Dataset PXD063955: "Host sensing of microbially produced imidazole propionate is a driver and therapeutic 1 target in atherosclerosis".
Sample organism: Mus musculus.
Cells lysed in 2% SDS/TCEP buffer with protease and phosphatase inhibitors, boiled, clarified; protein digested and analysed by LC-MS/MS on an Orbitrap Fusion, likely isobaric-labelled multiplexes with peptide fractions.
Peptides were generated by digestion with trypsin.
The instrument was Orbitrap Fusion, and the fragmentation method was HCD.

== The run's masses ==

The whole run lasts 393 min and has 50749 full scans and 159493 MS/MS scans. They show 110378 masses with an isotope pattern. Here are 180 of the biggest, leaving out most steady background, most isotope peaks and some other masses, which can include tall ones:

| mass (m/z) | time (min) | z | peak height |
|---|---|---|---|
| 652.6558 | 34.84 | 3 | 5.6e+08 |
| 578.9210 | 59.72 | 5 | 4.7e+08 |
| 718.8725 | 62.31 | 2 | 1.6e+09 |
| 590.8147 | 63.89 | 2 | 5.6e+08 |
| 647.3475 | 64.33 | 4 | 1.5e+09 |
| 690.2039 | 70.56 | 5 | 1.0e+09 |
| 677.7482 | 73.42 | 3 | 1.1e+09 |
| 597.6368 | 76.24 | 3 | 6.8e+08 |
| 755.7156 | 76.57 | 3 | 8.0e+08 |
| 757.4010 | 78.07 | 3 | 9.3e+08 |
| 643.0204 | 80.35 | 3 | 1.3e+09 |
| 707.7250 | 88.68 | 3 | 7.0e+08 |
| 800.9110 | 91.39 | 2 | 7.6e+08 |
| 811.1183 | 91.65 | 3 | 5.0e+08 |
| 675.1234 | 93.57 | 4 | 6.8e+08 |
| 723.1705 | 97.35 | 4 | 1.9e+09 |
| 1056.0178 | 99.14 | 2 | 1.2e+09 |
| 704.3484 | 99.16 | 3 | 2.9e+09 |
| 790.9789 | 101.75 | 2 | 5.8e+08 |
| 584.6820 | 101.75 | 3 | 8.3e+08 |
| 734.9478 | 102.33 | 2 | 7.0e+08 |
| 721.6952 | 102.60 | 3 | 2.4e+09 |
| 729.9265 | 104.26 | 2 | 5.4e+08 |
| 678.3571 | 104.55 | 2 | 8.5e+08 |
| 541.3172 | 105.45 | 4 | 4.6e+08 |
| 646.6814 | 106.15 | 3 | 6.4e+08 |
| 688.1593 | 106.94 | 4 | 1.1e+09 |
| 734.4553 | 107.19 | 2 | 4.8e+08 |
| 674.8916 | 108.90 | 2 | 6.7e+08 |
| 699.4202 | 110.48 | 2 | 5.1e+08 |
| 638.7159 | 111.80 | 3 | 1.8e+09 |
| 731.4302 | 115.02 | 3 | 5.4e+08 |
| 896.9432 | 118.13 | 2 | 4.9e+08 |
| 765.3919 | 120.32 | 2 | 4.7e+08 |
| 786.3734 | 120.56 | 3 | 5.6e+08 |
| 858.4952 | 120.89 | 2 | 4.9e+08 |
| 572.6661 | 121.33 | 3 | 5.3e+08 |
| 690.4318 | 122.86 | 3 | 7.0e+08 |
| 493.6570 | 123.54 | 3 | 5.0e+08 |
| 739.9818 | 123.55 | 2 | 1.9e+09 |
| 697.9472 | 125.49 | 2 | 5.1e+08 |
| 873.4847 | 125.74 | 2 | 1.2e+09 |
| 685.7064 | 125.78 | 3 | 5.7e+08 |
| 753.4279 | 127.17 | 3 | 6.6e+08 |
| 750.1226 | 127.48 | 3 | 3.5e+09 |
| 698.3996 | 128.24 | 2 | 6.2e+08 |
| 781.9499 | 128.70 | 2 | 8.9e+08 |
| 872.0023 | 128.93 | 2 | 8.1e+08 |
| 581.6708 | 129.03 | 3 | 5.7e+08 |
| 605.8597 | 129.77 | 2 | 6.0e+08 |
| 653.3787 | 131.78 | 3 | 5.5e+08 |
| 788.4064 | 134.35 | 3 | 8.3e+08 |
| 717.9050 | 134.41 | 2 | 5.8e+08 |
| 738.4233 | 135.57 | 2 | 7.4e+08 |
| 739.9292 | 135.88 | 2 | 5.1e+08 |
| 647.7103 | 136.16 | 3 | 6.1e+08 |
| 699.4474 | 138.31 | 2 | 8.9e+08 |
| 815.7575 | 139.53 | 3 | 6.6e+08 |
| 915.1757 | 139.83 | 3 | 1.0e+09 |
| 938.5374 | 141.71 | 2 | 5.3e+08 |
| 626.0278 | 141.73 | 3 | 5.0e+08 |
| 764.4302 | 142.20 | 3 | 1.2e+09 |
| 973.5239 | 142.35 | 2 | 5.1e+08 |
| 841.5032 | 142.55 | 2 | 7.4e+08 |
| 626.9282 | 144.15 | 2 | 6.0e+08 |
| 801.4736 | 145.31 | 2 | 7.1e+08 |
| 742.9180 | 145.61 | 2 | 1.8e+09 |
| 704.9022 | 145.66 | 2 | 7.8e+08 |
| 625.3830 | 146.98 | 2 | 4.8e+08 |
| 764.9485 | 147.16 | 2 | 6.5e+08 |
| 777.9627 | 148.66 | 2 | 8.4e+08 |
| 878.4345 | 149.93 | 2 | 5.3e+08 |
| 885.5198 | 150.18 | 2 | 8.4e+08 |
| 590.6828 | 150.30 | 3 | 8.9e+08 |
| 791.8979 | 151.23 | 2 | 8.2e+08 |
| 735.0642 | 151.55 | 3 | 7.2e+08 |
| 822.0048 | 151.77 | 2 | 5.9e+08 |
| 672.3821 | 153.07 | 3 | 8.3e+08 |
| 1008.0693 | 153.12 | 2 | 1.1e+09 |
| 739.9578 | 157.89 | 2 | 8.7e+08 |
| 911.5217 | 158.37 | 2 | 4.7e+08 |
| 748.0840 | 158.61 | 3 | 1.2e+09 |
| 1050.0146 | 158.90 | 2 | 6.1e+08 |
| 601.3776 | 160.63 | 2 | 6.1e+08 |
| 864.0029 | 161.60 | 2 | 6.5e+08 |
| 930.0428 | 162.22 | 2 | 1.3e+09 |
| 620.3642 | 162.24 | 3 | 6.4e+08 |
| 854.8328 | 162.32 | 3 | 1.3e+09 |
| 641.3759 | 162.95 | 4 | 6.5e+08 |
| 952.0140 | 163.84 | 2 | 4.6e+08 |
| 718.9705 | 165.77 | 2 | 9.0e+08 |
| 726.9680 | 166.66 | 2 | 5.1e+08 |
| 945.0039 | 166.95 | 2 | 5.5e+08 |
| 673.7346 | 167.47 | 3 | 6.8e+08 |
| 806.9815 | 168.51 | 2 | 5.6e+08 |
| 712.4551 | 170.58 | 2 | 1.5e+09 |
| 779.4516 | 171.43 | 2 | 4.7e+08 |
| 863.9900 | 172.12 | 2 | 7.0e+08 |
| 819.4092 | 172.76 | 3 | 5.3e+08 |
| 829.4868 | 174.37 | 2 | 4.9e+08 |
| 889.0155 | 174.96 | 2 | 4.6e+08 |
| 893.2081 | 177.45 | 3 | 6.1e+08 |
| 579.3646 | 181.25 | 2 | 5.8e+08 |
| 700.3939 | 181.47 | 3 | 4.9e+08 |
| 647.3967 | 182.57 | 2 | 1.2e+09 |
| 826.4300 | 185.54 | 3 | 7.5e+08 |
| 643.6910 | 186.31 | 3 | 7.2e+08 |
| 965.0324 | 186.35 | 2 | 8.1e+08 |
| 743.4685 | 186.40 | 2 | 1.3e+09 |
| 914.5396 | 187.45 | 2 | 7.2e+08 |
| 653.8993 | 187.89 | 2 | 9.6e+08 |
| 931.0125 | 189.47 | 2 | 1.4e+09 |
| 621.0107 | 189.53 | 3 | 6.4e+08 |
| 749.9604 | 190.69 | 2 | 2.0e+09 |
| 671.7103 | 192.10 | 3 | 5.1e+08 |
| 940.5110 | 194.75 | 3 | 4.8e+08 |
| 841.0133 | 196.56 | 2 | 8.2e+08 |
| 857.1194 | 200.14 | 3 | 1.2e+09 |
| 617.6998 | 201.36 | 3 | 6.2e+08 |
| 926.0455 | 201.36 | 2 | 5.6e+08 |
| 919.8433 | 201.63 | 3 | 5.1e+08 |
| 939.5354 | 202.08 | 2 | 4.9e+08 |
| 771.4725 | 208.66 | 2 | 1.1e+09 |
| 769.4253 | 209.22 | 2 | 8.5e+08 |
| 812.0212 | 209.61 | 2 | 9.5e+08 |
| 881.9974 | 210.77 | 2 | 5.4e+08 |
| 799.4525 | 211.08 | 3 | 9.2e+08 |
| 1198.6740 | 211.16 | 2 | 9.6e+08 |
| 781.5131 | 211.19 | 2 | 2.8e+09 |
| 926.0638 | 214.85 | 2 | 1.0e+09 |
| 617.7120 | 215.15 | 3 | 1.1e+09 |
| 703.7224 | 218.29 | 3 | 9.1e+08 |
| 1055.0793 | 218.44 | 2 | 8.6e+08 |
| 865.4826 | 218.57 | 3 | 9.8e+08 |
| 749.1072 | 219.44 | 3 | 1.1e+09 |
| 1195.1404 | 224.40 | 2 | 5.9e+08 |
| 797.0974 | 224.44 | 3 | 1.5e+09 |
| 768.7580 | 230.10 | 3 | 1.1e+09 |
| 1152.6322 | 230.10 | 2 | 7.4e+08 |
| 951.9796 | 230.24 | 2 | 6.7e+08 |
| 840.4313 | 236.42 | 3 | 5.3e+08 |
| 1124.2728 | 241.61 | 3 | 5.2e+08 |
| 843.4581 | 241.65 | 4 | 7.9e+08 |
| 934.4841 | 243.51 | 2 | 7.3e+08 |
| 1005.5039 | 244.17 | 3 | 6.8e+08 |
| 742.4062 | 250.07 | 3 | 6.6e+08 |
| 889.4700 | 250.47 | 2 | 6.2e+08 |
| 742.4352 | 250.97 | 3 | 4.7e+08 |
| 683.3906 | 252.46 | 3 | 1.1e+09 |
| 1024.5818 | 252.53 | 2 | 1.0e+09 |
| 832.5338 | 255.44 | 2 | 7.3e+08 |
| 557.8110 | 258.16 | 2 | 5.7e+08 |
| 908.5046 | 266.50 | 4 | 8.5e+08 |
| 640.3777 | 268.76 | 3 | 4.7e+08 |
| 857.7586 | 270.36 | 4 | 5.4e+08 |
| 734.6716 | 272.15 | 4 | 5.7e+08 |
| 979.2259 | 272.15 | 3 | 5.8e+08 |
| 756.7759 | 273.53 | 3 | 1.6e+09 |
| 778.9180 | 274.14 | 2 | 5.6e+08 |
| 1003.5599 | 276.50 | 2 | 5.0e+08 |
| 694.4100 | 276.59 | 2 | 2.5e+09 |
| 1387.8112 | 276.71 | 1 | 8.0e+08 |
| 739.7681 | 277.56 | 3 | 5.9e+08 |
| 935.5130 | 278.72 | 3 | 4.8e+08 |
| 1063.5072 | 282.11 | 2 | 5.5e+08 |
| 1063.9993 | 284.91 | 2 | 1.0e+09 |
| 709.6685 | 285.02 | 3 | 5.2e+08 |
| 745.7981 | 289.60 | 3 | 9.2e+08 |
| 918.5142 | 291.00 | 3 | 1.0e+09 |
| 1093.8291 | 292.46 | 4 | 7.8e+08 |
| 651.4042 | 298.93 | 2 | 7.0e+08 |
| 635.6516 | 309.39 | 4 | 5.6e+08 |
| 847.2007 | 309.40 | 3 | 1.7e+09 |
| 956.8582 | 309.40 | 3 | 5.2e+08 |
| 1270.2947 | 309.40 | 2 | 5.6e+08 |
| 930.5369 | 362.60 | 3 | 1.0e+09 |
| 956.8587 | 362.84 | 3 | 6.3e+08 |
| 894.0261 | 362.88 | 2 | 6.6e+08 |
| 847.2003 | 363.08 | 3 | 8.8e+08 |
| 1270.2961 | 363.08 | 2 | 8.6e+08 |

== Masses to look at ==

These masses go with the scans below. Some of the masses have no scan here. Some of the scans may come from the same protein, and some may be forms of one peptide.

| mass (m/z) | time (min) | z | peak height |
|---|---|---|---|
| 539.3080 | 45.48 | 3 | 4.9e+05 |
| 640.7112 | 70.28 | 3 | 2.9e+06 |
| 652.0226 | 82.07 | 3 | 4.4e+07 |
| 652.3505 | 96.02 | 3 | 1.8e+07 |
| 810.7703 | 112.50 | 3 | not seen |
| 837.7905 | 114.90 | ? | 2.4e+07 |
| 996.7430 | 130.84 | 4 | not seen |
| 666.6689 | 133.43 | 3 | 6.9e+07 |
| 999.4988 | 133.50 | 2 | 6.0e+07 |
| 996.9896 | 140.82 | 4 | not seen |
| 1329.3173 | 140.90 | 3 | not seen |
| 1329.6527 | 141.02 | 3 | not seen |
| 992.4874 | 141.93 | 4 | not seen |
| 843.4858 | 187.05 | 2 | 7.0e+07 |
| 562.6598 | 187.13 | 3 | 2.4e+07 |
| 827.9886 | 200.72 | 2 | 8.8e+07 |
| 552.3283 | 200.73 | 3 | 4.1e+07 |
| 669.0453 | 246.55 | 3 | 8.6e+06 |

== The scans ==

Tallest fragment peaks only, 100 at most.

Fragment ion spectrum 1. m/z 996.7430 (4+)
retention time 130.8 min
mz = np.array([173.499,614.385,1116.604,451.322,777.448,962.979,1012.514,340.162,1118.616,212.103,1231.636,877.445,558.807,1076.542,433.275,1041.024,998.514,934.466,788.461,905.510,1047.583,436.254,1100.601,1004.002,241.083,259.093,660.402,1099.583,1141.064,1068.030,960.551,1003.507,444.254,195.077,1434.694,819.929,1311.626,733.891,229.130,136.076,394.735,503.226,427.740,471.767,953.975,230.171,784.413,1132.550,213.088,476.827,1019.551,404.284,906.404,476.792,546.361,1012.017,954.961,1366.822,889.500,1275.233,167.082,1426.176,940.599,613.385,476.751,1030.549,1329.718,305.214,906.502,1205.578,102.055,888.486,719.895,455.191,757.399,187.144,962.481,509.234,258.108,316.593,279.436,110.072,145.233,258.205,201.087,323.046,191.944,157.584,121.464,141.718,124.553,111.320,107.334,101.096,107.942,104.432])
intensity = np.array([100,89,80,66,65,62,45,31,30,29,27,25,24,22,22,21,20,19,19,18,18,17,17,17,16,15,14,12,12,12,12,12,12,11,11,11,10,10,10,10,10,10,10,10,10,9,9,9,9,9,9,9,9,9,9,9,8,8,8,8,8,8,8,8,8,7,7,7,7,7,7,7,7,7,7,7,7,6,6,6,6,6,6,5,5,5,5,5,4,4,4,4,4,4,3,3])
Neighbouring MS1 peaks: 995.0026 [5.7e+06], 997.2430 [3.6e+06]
Rank 1: (+304.21)-QLNQTASAPNHTADNGVGAEEETLDPNQYYK(+304.21) [0.99]
Fragment matches:
y1+: 451.322
y2+: 614.385
y3+: 777.448
y4+: 905.510
y5+: 1019.551
y6+: 1116.604
y6++: 558.807
y7+: 1231.636
b1+: 433.275
b2+: 546.361
b3+: 660.402
b4+: 788.461
b6+: 960.551
b7+: 1047.583
b8+: 1118.616
b10+: 1329.718
b11++: 733.891
b12++: 784.413
b13++: 819.929
b14++: 877.445
b15++: 934.466
b16++: 962.979
b17++: 1012.514
b18++: 1041.024
b19++: 1076.542
b20++: 1141.064
b21++: 1205.578
b25++: 1434.694
y4-NH3+: 888.486
y6-NH3+: 1099.583
b7-NH3+: 1030.549
b8-H2O+: 1100.601
b16-H2O++: 953.975
b17-H2O++: 1003.507
b17-NH3++: 1004.002
b19-NH3++: 1068.030
b20-NH3++: 1132.550
b23-H2O++: 1311.626
b25-NH3++: 1426.176
AE internal: 201.087
PN internal: 212.103
DP internal: 213.088
EE-H2O internal: 241.083
GAE internal: 258.108
EE internal: 259.093
PNQ internal: 340.162
QYY internal: 455.191
PNQY internal: 503.226
immonium E: 102.055
immonium H: 110.072
immonium Y: 136.076
intact tag: 305.214

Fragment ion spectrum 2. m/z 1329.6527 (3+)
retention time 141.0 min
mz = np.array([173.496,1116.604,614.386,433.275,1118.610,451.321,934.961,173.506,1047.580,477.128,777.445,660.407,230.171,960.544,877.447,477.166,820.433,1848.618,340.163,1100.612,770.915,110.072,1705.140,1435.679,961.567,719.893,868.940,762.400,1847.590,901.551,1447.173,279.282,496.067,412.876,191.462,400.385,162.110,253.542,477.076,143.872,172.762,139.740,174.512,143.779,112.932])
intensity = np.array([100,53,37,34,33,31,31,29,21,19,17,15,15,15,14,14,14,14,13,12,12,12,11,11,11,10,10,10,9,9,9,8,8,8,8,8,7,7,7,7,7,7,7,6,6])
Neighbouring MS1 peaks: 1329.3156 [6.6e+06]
Rank 1: (+304.21)-QLNQTASAPNHTADN(+0.98)GVGAEEETLDPNQYYK(+304.21) via the M+2 peak [0.85] or another sequence or form [0.15]
Fragment matches:
y1+: 451.321
y2+: 614.386
y3+: 777.445
y6+: 1116.604
b1+: 433.275
b3+: 660.407
b6+: 960.544
b7+: 1047.580
b8+: 1118.610
b14++: 877.447
b15++: 934.961
b8-H2O+: 1100.612
b14-NH3++: 868.940
PNQ internal: 340.163
immonium H: 110.072

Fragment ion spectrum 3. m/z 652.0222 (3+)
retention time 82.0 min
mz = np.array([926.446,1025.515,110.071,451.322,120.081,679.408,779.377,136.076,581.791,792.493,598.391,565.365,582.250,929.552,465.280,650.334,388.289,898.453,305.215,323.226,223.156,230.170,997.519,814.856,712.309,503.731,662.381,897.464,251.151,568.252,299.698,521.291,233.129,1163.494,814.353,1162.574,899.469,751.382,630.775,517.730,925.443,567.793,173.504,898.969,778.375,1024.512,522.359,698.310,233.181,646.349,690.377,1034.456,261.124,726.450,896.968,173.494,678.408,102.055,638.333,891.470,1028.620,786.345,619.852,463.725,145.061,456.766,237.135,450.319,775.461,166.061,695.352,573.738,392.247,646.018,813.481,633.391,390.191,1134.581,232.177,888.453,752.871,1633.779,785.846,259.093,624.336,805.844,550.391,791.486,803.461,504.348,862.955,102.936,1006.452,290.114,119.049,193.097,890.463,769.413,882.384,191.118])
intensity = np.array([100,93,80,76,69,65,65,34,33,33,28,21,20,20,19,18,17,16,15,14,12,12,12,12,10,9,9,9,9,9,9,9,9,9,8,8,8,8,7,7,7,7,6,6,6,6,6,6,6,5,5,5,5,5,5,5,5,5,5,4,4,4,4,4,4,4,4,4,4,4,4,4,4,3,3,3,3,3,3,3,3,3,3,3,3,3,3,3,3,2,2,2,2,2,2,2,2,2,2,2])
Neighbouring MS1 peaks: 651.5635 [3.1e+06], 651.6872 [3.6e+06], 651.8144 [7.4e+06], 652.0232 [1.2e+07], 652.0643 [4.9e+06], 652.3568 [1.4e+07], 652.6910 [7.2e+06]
Rank 1: (+304.21)-SEEEFVHINNK(+304.21) [0.99]
Fragment matches:
y1+: 451.322
y2+: 565.365
y3+: 679.408
y4+: 792.493
y5+: 929.552
y5++: 465.280
y6+: 1028.620
b1+: 392.247
b2+: 521.291
b3+: 650.334
b4+: 779.377
b5+: 926.446
b6+: 1025.515
b7+: 1162.574
b7++: 581.791
b8++: 638.333
b9++: 695.352
y3-NH3+: 662.381
y4-NH3+: 775.461
y5-NH3++: 456.766
a4+: 751.382
a5+: 898.453
a6+: 997.519
a7+: 1134.581
prec-H2O+++: 646.018
prec-NH3+++: 646.349
HI-CO internal: 223.156
VH internal: 237.135
HI internal: 251.151
EE internal: 259.093
immonium E: 102.055
immonium H: 110.071
immonium F: 120.081
intact tag: 305.215

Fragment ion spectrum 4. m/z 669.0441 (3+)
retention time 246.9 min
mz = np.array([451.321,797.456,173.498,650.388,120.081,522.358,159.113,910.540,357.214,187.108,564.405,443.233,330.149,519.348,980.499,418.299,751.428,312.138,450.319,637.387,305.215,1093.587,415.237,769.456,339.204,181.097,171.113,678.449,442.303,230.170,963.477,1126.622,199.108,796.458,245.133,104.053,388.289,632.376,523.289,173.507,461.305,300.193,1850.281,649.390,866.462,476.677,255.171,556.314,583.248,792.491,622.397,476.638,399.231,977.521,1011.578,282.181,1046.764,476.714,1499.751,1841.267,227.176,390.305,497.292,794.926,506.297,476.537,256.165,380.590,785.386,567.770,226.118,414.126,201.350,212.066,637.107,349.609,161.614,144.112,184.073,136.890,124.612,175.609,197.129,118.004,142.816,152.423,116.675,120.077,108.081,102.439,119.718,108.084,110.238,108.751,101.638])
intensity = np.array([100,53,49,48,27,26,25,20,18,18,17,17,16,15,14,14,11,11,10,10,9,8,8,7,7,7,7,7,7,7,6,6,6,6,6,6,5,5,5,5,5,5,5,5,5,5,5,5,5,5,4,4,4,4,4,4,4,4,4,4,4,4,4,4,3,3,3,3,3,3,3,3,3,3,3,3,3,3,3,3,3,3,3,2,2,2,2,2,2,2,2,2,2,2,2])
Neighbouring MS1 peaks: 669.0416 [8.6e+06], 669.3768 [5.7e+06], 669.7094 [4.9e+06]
Rank 1: (+304.21)-LTMFLTDSNNIK(+304.21) [0.90]
Fragment matches:
y1+: 451.321
y2+: 564.405
y3+: 678.449
y4+: 792.491
b1+: 418.299
b2+: 519.348
b3+: 650.388
b4+: 797.456
b5+: 910.540
b7+: 1126.622
y6-NH3+: 977.521
b3-H2O+: 632.376
a1+: 390.305
a3+: 622.397
a4+: 769.456
immonium M: 104.053
immonium F: 120.081
intact tag: 305.215

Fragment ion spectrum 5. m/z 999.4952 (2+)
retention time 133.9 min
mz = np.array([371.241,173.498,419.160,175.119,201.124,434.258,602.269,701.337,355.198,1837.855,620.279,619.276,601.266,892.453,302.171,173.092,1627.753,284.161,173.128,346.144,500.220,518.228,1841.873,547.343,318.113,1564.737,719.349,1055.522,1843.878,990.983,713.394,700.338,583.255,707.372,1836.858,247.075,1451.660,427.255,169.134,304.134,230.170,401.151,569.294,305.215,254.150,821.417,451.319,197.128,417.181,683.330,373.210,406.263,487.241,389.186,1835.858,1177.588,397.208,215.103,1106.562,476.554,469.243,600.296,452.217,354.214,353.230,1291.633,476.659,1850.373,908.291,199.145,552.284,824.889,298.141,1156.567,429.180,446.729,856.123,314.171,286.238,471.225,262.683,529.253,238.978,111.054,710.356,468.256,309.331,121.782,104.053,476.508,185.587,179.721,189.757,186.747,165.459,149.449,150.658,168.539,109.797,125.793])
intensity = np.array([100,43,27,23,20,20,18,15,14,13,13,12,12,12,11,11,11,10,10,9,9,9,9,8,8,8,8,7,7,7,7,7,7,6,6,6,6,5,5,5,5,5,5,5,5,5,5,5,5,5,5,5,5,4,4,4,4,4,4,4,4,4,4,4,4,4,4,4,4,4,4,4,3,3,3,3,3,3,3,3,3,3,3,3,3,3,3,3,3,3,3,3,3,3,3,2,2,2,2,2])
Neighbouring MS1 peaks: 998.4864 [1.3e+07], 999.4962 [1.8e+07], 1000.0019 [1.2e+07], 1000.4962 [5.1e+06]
Rank 1: (+304.21)-EIC(+57.02)NAYTELNDPVR [0.99]
Fragment matches:
y1+: 175.119
y3+: 371.241
y6+: 713.394
y10+: 1177.588
y11+: 1291.633
y12+: 1451.660
y13+: 1564.737
b1+: 434.258
b2+: 547.343
b3+: 707.372
b4+: 821.417
b5+: 892.453
b6+: 1055.522
b7+: 1156.567
b11+: 1627.753
y3-H2O+: 353.230
y3-NH3+: 354.214
y4-H2O+: 468.256
y4-NH3+: 469.243
a1+: 406.263
prec-NH3++: 990.983
intact tag: 305.215

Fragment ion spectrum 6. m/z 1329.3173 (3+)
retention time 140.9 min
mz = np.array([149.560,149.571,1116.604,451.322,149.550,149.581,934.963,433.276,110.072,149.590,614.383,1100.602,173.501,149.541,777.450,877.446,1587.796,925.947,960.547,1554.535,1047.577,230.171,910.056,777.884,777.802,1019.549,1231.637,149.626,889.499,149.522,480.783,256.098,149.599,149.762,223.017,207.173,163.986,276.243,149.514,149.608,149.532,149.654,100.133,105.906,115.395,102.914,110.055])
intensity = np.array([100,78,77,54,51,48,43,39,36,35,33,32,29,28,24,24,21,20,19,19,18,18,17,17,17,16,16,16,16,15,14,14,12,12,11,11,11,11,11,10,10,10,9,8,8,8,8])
Rank 1: (+304.21)-QLNQTASAPNHTADN(+0.98)GVGAEEETLDPNQYYK(+304.21) via the M+1 peak [0.90]
Fragment matches:
y1+: 451.322
y2+: 614.383
y3+: 777.450
y5+: 1019.549
y6+: 1116.604
y7+: 1231.637
b1+: 433.276
b5+: 889.499
b6+: 960.547
b7+: 1047.577
b14++: 877.446
b15++: 934.963
b8-H2O+: 1100.602
b15-H2O++: 925.947
immonium H: 110.072

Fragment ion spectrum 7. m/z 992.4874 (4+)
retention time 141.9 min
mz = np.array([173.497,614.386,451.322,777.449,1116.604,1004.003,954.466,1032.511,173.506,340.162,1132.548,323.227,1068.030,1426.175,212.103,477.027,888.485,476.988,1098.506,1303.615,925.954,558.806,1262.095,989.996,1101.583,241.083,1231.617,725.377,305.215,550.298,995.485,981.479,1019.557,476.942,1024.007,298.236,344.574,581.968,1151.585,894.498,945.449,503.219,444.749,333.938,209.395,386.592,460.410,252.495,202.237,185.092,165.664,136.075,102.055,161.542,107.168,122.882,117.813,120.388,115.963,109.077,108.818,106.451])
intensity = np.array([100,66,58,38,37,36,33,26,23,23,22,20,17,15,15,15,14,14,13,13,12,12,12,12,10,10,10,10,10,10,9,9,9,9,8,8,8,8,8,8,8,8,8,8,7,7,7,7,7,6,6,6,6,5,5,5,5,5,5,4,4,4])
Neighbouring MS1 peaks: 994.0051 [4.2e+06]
Rank 1: (+304.21)-QLN(-17.03)QTASAPNHTADNGVGAEEETLDPNQYYK(+304.21) [0.15] or (+304.21)-Q(-17.03)LNQTASAPNHTADNGVGAEEETLDPNQYYK(+304.21) [0.10] or (+304.21)-QLNQ(-17.03)TASAPNHTADNGVGAEEETLDPNQYYK(+304.21) [0.10] or (+304.21)-QLNQTASAPN(-17.03)HTADNGVGAEEETLDPNQYYK(+304.21) [0.05] or another sequence or form [0.60]
Localization is not certain.
Fragment matches under the best match:
y1+: 451.322
y2+: 614.386
y3+: 777.449
y5+: 1019.557
y6+: 1116.604
y6++: 558.806
b8+: 1101.583
b11++: 725.377
b15++: 925.954
b16++: 954.466
b17++: 1004.003
b18++: 1032.511
b19++: 1068.030
b20++: 1132.548
b25++: 1426.175
y4-NH3+: 888.485
y4-NH3++: 444.749
y6-NH3++: 550.298
b17-NH3++: 995.485
b18-NH3++: 1024.007
b23-NH3++: 1303.615
PN internal: 212.103
PNQ internal: 340.162
immonium E: 102.055
immonium Y: 136.075
intact tag: 305.215

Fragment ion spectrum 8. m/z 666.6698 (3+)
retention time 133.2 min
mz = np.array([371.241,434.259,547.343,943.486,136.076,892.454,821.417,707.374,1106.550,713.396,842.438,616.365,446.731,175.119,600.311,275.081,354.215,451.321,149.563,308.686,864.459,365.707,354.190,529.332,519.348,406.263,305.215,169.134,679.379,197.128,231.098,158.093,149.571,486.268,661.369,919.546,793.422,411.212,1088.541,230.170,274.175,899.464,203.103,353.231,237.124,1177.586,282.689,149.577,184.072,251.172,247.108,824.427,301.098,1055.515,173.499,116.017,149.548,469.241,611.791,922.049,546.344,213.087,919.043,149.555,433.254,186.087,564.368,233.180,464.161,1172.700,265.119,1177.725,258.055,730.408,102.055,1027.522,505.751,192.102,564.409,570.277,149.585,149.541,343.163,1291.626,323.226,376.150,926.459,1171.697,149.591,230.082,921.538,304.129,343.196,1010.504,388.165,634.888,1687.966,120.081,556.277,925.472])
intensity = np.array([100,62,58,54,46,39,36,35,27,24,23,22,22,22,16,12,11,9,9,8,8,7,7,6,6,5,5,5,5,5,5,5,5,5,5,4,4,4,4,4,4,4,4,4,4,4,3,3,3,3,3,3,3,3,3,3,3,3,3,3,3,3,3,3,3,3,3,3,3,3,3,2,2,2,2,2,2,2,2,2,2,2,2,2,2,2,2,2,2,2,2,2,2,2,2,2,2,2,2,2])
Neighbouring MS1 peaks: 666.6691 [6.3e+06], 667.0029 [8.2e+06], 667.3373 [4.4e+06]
Same neutral mass as scan 5, at another charge. Recurring here: scan 5's b4+, b5+, b6+, y1+, y3+, y6+, y10+ and y11+.
Rank 1: (+304.21)-EIC(+57.02)NAYTELNDPVR [0.99]
Fragment matches:
y1+: 175.119
y3+: 371.241
y4+: 486.268
y5+: 600.311
y6+: 713.396
y7+: 842.438
y8+: 943.486
y9+: 1106.550
y10+: 1177.586
y11+: 1291.626
b1+: 434.259
b2+: 547.343
b3+: 707.374
b4+: 821.417
b5+: 892.454
b6+: 1055.515
y1-NH3+: 158.093
y3-H2O+: 353.231
y3-NH3+: 354.215
y4-NH3+: 469.241
y7-H2O+: 824.427
y8-H2O+: 925.472
y8-NH3+: 926.459
y9-H2O+: 1088.541
b2-H2O+: 529.332
a1+: 406.263
a2+: 519.348
a3+: 679.379
a4+: 793.422
a5+: 864.459
a6+: 1027.522
PV-CO internal: 169.134
NA internal: 186.087
PV internal: 197.128
TE-CO internal: 203.103
DP internal: 213.087
TE internal: 231.098
YT-CO internal: 237.124
YT-H2O internal: 247.108
YT internal: 265.119
C(+57.02)N internal: 275.081
LND internal: 343.163
IC(+57.02)N internal: 388.165
immonium E: 102.055
immonium Y: 136.076
intact tag: 305.215

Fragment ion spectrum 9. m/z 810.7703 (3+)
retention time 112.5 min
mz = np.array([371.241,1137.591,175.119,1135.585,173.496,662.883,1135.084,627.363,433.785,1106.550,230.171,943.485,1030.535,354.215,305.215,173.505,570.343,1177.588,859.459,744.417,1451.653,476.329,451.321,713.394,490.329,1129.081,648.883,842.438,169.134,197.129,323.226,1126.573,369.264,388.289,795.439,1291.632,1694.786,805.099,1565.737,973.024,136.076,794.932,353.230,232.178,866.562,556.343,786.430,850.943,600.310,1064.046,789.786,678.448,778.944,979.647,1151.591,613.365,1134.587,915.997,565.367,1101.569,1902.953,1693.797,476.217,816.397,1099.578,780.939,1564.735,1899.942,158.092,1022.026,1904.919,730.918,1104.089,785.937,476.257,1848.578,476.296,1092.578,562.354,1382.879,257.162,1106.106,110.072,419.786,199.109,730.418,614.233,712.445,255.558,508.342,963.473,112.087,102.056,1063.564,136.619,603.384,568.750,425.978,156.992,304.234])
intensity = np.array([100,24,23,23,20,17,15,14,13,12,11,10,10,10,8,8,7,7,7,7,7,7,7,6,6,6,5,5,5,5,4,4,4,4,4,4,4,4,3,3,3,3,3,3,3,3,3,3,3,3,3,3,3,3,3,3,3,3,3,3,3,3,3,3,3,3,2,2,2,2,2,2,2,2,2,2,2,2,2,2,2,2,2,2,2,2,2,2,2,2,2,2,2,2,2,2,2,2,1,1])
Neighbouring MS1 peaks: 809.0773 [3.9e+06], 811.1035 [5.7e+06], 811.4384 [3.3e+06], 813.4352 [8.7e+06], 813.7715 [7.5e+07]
Compared with scan 8, the neutral mass is about 432.30 Da heavier. Recurring here: that scan's y3+, y5+, y6+, y7+, y8+, y9+, y10+ and y11+. Moved by the same mass: scan 8's b1+ to 866.562 (b2+ here), b2+ to 979.647 (b3+ here).
Rank 1: (+304.21)-K(+304.21)EIC(+57.02)NAYTELNDPVR [0.99]
Fragment matches:
y1+: 175.119
y3+: 371.241
y5+: 600.310
y6+: 713.394
y7+: 842.438
y8+: 943.485
y9+: 1106.550
y10+: 1177.588
y11+: 1291.632
y12+: 1451.653
y13+: 1564.735
y14+: 1693.797
b1++: 369.264
b2+: 866.562
b2++: 433.785
b3+: 979.647
b3++: 490.329
b4++: 570.343
b5++: 627.363
b6++: 662.883
b7++: 744.417
b8++: 794.932
b9++: 859.459
b10++: 915.997
b11++: 973.024
b12++: 1030.535
y1-NH3+: 158.092
y2-NH3+: 257.162
y3-H2O+: 353.230
y3-NH3+: 354.215
b8-H2O++: 785.937
b8-NH3++: 786.430
b9-NH3++: 850.943
b12-NH3++: 1022.026
prec-NH3+++: 805.099
PV-CO internal: 169.134
PV internal: 197.129
immonium E: 102.056
immonium R-NH3: 112.087
immonium Y: 136.076
intact tag: 305.215
b8++ isotope: 795.439
y13+ isotope: 1565.737
y14+ isotope: 1694.786

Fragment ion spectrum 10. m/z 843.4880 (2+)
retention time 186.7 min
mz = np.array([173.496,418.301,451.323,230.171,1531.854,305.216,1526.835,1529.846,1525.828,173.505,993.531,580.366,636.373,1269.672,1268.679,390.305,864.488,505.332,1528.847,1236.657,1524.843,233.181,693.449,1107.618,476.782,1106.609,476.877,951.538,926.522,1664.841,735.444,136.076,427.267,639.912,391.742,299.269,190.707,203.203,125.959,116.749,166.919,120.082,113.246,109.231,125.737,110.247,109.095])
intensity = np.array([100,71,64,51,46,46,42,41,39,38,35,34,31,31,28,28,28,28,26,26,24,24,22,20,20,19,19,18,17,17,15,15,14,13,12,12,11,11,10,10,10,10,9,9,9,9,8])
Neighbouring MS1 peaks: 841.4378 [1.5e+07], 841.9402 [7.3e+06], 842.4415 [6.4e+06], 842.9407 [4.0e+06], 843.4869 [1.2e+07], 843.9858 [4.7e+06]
Rank 1: (+304.21)-ISMVEELEK(+304.21) [0.99]
Fragment matches:
y1+: 451.323
y2+: 580.366
y3+: 693.449
y5+: 951.538
y8+: 1268.679
b1+: 418.301
b2+: 505.332
b3+: 636.373
b4+: 735.444
b5+: 864.488
b6+: 993.531
b7+: 1106.609
a1+: 390.305
intact tag: 305.216
b7+ isotope: 1107.618
y8+ isotope: 1269.672

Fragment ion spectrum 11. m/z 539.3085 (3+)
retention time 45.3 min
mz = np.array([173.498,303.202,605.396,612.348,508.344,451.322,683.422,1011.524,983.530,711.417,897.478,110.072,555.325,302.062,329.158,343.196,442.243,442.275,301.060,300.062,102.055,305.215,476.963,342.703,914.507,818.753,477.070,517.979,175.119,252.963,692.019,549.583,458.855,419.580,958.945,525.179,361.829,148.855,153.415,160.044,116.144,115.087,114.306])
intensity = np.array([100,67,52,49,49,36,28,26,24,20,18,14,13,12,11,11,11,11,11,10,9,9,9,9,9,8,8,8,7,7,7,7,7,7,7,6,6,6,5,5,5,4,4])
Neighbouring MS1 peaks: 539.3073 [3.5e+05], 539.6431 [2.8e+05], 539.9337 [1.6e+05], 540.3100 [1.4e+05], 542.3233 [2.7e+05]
Rank 1: RGDIIGVEGNPGK(+304.21) [0.99]
Fragment matches:
y1+: 451.322
y2+: 508.344
y3+: 605.396
y3++: 303.202
b3+: 329.158
b4+: 442.243
b5+: 555.325
b6+: 612.348
b7+: 711.417
b9+: 897.478
b10+: 1011.524
a7+: 683.422
a10+: 983.530
immonium E: 102.055
intact tag: 305.215

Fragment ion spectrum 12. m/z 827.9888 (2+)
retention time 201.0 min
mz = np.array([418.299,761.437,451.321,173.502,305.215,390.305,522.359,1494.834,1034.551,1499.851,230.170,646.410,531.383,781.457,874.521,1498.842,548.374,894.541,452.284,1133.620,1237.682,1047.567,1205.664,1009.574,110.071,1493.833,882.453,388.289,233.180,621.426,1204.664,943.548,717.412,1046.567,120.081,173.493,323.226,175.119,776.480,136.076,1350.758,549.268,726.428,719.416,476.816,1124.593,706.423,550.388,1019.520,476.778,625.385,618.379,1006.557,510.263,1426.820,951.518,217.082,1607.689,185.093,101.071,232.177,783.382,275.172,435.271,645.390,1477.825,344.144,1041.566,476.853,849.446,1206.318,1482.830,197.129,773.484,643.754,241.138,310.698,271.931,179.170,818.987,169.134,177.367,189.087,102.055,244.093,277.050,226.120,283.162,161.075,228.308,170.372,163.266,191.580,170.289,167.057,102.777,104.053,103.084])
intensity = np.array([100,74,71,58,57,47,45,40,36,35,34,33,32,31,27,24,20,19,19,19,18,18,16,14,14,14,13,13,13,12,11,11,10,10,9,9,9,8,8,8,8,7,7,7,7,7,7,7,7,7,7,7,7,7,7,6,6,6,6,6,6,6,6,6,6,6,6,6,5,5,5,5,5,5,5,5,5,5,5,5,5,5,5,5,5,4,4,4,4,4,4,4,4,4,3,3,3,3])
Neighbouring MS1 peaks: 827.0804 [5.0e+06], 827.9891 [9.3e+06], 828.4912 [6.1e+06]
Rank 1: (+304.21)-ILDDIC(+57.02)VAK(+304.21) [0.99]
Fragment matches:
y1+: 451.321
y2+: 522.359
y3+: 621.426
y4+: 781.457
y5+: 894.541
y6+: 1009.574
y7+: 1124.593
y8+: 1237.682
b1+: 418.299
b2+: 531.383
b3+: 646.410
b4+: 761.437
b5+: 874.521
b6+: 1034.551
b7+: 1133.620
b8+: 1204.664
a1+: 390.305
a6+: 1006.557
prec-H2O++: 818.987
LDD internal: 344.144
intact tag: 305.215
b8+ isotope: 1205.664
Likely co-fragmented peptide: (+304.21)-LPSDASEDADQPAGDSAIFLR (3+, m/z 827.08): y1+ 175.119, y3+ 435.271, y6+ 706.423, b4+ 717.412, y10+ 1046.567

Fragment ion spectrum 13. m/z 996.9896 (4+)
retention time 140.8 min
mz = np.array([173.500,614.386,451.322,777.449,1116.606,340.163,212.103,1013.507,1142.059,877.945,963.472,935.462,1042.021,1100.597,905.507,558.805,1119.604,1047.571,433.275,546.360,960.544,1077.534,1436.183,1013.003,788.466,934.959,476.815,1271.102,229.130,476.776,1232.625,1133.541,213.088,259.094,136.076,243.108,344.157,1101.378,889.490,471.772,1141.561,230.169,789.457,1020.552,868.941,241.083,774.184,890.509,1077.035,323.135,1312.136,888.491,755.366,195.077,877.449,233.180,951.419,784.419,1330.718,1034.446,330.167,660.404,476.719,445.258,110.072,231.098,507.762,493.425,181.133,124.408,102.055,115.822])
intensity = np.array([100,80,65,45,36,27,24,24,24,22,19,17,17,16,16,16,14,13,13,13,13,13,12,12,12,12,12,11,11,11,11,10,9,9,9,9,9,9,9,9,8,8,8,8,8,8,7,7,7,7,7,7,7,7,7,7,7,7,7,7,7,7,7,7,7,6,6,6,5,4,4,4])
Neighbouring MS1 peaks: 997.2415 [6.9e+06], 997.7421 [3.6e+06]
Against scan 1, the neutral mass is about 0.99 Da heavier. Shared peaks include that scan's b12++, b14++, y1+, y2+, y3+, y4+, y6+ and y6++. Moved by the same mass, divided by the ion's charge: scan 1's b15++ to 934.959, b16++ to 963.472, b17++ to 1013.003, b19++ to 1077.035, b20++ to 1141.561.
Rank 1: (+304.21)-QLNQTASAPNHTADN(+0.98)GVGAEEETLDPNQYYK(+304.21) [0.80] or (+304.21)-QLNQTASAPN(+0.98)HTADNGVGAEEETLDPNQYYK(+304.21) [0.15]
Localization is not certain.
Fragment matches under the best match:
y1+: 451.322
y2+: 614.386
y3+: 777.449
y4+: 905.507
y6+: 1116.606
y6++: 558.805
b1+: 433.275
b2+: 546.360
b3+: 660.404
b4+: 788.466
b6+: 960.544
b7+: 1047.571
b12++: 784.419
b14++: 877.449
b15++: 934.959
b16++: 963.472
b17++: 1013.003
b19++: 1077.035
b20++: 1141.561
y4-NH3+: 888.491
b8-H2O+: 1100.597
b14-NH3++: 868.941
PN internal: 212.103
DP internal: 213.088
ET internal: 231.098
EE-H2O internal: 241.083
NQ internal: 243.108
EE internal: 259.094
TLD internal: 330.167
PNQ internal: 340.163
NQT internal: 344.157
immonium E: 102.055
immonium H: 110.072
immonium Y: 136.076
b15++ isotope: 935.462
b17++ isotope: 1013.507
b19++ isotope: 1077.534

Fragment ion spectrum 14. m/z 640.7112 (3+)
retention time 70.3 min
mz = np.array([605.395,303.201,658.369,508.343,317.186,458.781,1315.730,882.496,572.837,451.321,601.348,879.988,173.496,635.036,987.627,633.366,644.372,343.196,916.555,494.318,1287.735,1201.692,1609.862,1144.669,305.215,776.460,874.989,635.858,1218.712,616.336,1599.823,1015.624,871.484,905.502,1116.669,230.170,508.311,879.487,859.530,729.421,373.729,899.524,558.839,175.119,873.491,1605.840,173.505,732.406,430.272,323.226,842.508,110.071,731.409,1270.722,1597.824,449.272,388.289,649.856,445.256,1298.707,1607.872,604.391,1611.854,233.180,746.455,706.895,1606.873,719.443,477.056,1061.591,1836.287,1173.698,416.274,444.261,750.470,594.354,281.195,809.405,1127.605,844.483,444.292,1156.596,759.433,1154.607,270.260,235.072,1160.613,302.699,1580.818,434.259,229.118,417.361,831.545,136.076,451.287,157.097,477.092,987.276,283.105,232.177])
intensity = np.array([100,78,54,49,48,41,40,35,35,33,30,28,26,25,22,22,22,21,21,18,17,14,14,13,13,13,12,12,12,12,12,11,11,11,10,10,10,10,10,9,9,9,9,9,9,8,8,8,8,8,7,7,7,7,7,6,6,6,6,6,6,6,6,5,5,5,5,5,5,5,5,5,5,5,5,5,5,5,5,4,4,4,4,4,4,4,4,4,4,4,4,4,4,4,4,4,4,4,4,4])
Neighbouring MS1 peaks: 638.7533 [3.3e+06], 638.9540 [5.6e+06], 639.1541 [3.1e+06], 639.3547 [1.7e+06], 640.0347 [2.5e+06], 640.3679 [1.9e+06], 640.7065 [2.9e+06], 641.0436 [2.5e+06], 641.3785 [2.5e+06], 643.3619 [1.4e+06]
Against scan 11, this peptide measures about 304.21 Da heavier. Recurring here: that scan's y1+, y2+, y3+ and y3++. Moved by the same mass: that scan's b3+ to 633.366, b4+ to 746.455, b5+ to 859.530, b6+ to 916.555, b7+ to 1015.624.
Rank 1: (+304.21)-RGDIIGVEGNPGK(+304.21) [0.99]
Fragment matches:
y1+: 451.321
y2+: 508.343
y3+: 605.395
y3++: 303.201
y4+: 719.443
y5+: 776.460
y6+: 905.502
y8+: 1061.591
b3+: 633.366
b3++: 317.186
b4+: 746.455
b4++: 373.729
b5+: 859.530
b5++: 430.272
b6+: 916.555
b6++: 458.781
b7+: 1015.624
b7++: 508.311
b8+: 1144.669
b8++: 572.837
b9+: 1201.692
b9++: 601.348
b10+: 1315.730
b10++: 658.369
b11++: 706.895
y5-NH3+: 759.433
b3-NH3+: 616.336
b4-NH3+: 729.421
b5-NH3+: 842.508
b6-NH3+: 899.524
b10-NH3+: 1298.707
b10-NH3++: 649.856
a5+: 831.545
a7+: 987.627
a8+: 1116.669
a9+: 1173.698
a10+: 1287.735
prec-NH3+++: 635.036
GV internal: 157.097
DI internal: 229.118
intact tag: 305.215

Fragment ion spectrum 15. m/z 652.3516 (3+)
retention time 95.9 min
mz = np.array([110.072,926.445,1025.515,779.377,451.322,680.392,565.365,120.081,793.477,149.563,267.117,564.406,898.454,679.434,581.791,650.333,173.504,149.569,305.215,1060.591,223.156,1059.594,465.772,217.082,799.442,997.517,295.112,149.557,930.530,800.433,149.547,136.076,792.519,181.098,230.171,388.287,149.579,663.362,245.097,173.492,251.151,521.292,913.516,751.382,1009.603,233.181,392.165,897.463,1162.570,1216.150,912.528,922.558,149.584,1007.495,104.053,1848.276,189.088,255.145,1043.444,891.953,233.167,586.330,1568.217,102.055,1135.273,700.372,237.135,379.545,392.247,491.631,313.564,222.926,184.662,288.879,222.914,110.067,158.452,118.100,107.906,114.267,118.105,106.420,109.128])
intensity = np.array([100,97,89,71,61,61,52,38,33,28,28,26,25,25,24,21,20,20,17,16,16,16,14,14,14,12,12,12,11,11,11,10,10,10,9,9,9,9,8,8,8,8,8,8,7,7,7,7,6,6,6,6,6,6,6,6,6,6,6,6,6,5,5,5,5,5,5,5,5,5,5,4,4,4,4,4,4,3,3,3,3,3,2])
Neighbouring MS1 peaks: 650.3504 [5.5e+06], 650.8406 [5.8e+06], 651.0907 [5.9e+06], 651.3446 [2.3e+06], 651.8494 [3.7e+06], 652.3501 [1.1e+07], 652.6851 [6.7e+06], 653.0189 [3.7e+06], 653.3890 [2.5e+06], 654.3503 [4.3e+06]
Against scan 3, this peptide measures about 0.99 Da heavier. Recurring here: that scan's b3+, b4+, b5+, b6+, b7+, b7++, y1+ and y2+. Shifted by that mass, divided by the ion's charge: scan 3's y3+ to 680.392, y4+ to 793.477, y5+ to 930.530, y5++ to 465.772.
Rank 1: (+304.21)-SEEEFVHIN(+0.98)NK(+304.21) [0.98]
Fragment matches:
y1+: 451.322
y2+: 565.365
y3+: 680.392
y4+: 793.477
y5+: 930.530
y5++: 465.772
b1+: 392.247
b2+: 521.292
b3+: 650.333
b4+: 779.377
b5+: 926.445
b6+: 1025.515
b7+: 1162.570
b7++: 581.791
y3-NH3+: 663.362
y5-NH3+: 913.516
b6-H2O+: 1007.495
a4+: 751.382
a5+: 898.454
a6+: 997.517
HI-CO internal: 223.156
VH internal: 237.135
HI internal: 251.151
immonium E: 102.055
immonium H: 110.072
immonium F: 120.081
intact tag: 305.215

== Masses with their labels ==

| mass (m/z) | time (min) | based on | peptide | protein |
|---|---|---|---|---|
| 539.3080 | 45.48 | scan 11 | RGDIIGVEGNPGK(+304.21) | Kars1 |
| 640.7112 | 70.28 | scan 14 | (+304.21)-RGDIIGVEGNPGK(+304.21) | Kars1 |
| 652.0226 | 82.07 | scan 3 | (+304.21)-SEEEFVHINNK(+304.21) | Kars1 |
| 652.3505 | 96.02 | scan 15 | (+304.21)-SEEEFVHIN(+0.98)NK(+304.21) | Kars1 |
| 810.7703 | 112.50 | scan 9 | (+304.21)-K(+304.21)EIC(+57.02)NAYTELNDPVR | Kars1 |
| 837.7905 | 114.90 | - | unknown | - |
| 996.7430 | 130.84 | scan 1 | (+304.21)-QLNQTASAPNHTADNGVGAEEETLDPNQYYK(+304.21) | Kars1 |
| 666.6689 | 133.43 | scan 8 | (+304.21)-EIC(+57.02)NAYTELNDPVR | Kars1 |
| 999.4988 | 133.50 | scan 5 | (+304.21)-EIC(+57.02)NAYTELNDPVR | Kars1 |
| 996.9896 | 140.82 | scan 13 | (+304.21)-QLNQTASAPNHTADN(+0.98)GVGAEEETLDPNQYYK(+304.21) (site uncertain) | Kars1 |
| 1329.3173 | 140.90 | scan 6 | (+304.21)-QLNQTASAPNHTADN(+0.98)GVGAEEETLDPNQYYK(+304.21) via the M+1 peak | Kars1 |
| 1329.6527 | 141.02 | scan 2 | (+304.21)-QLNQTASAPNHTADN(+0.98)GVGAEEETLDPNQYYK(+304.21) via the M+2 peak | Kars1 |
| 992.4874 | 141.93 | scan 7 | (+304.21)-QLN(-17.03)QTASAPNHTADNGVGAEEETLDPNQYYK(+304.21) (only a guess) | Kars1, if the peptide is right |
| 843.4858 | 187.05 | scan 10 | (+304.21)-ISMVEELEK(+304.21) | Kars1 |
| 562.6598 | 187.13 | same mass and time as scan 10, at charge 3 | (+304.21)-ISMVEELEK(+304.21) | Kars1 |
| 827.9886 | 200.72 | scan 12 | (+304.21)-ILDDIC(+57.02)VAK(+304.21) | Kars1 |
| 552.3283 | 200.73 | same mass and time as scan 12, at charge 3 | (+304.21)-ILDDIC(+57.02)VAK(+304.21) | Kars1 |
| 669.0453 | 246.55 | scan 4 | (+304.21)-LTMFLTDSNNIK(+304.21) | Kars1 |

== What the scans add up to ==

- Scans 1, 2, 3, 4, 5, 6, 8, 9, 10, 11, 12, 13, 14 and 15: 8 peptides of Lysine--tRNA ligase (Kars1, Q99MN1). These scans cover residues 46-76, 163-173, 176-188, 392-400, 420-428, 491-505 and 552-563 of its 595 residues. Scan 7 may belong here too.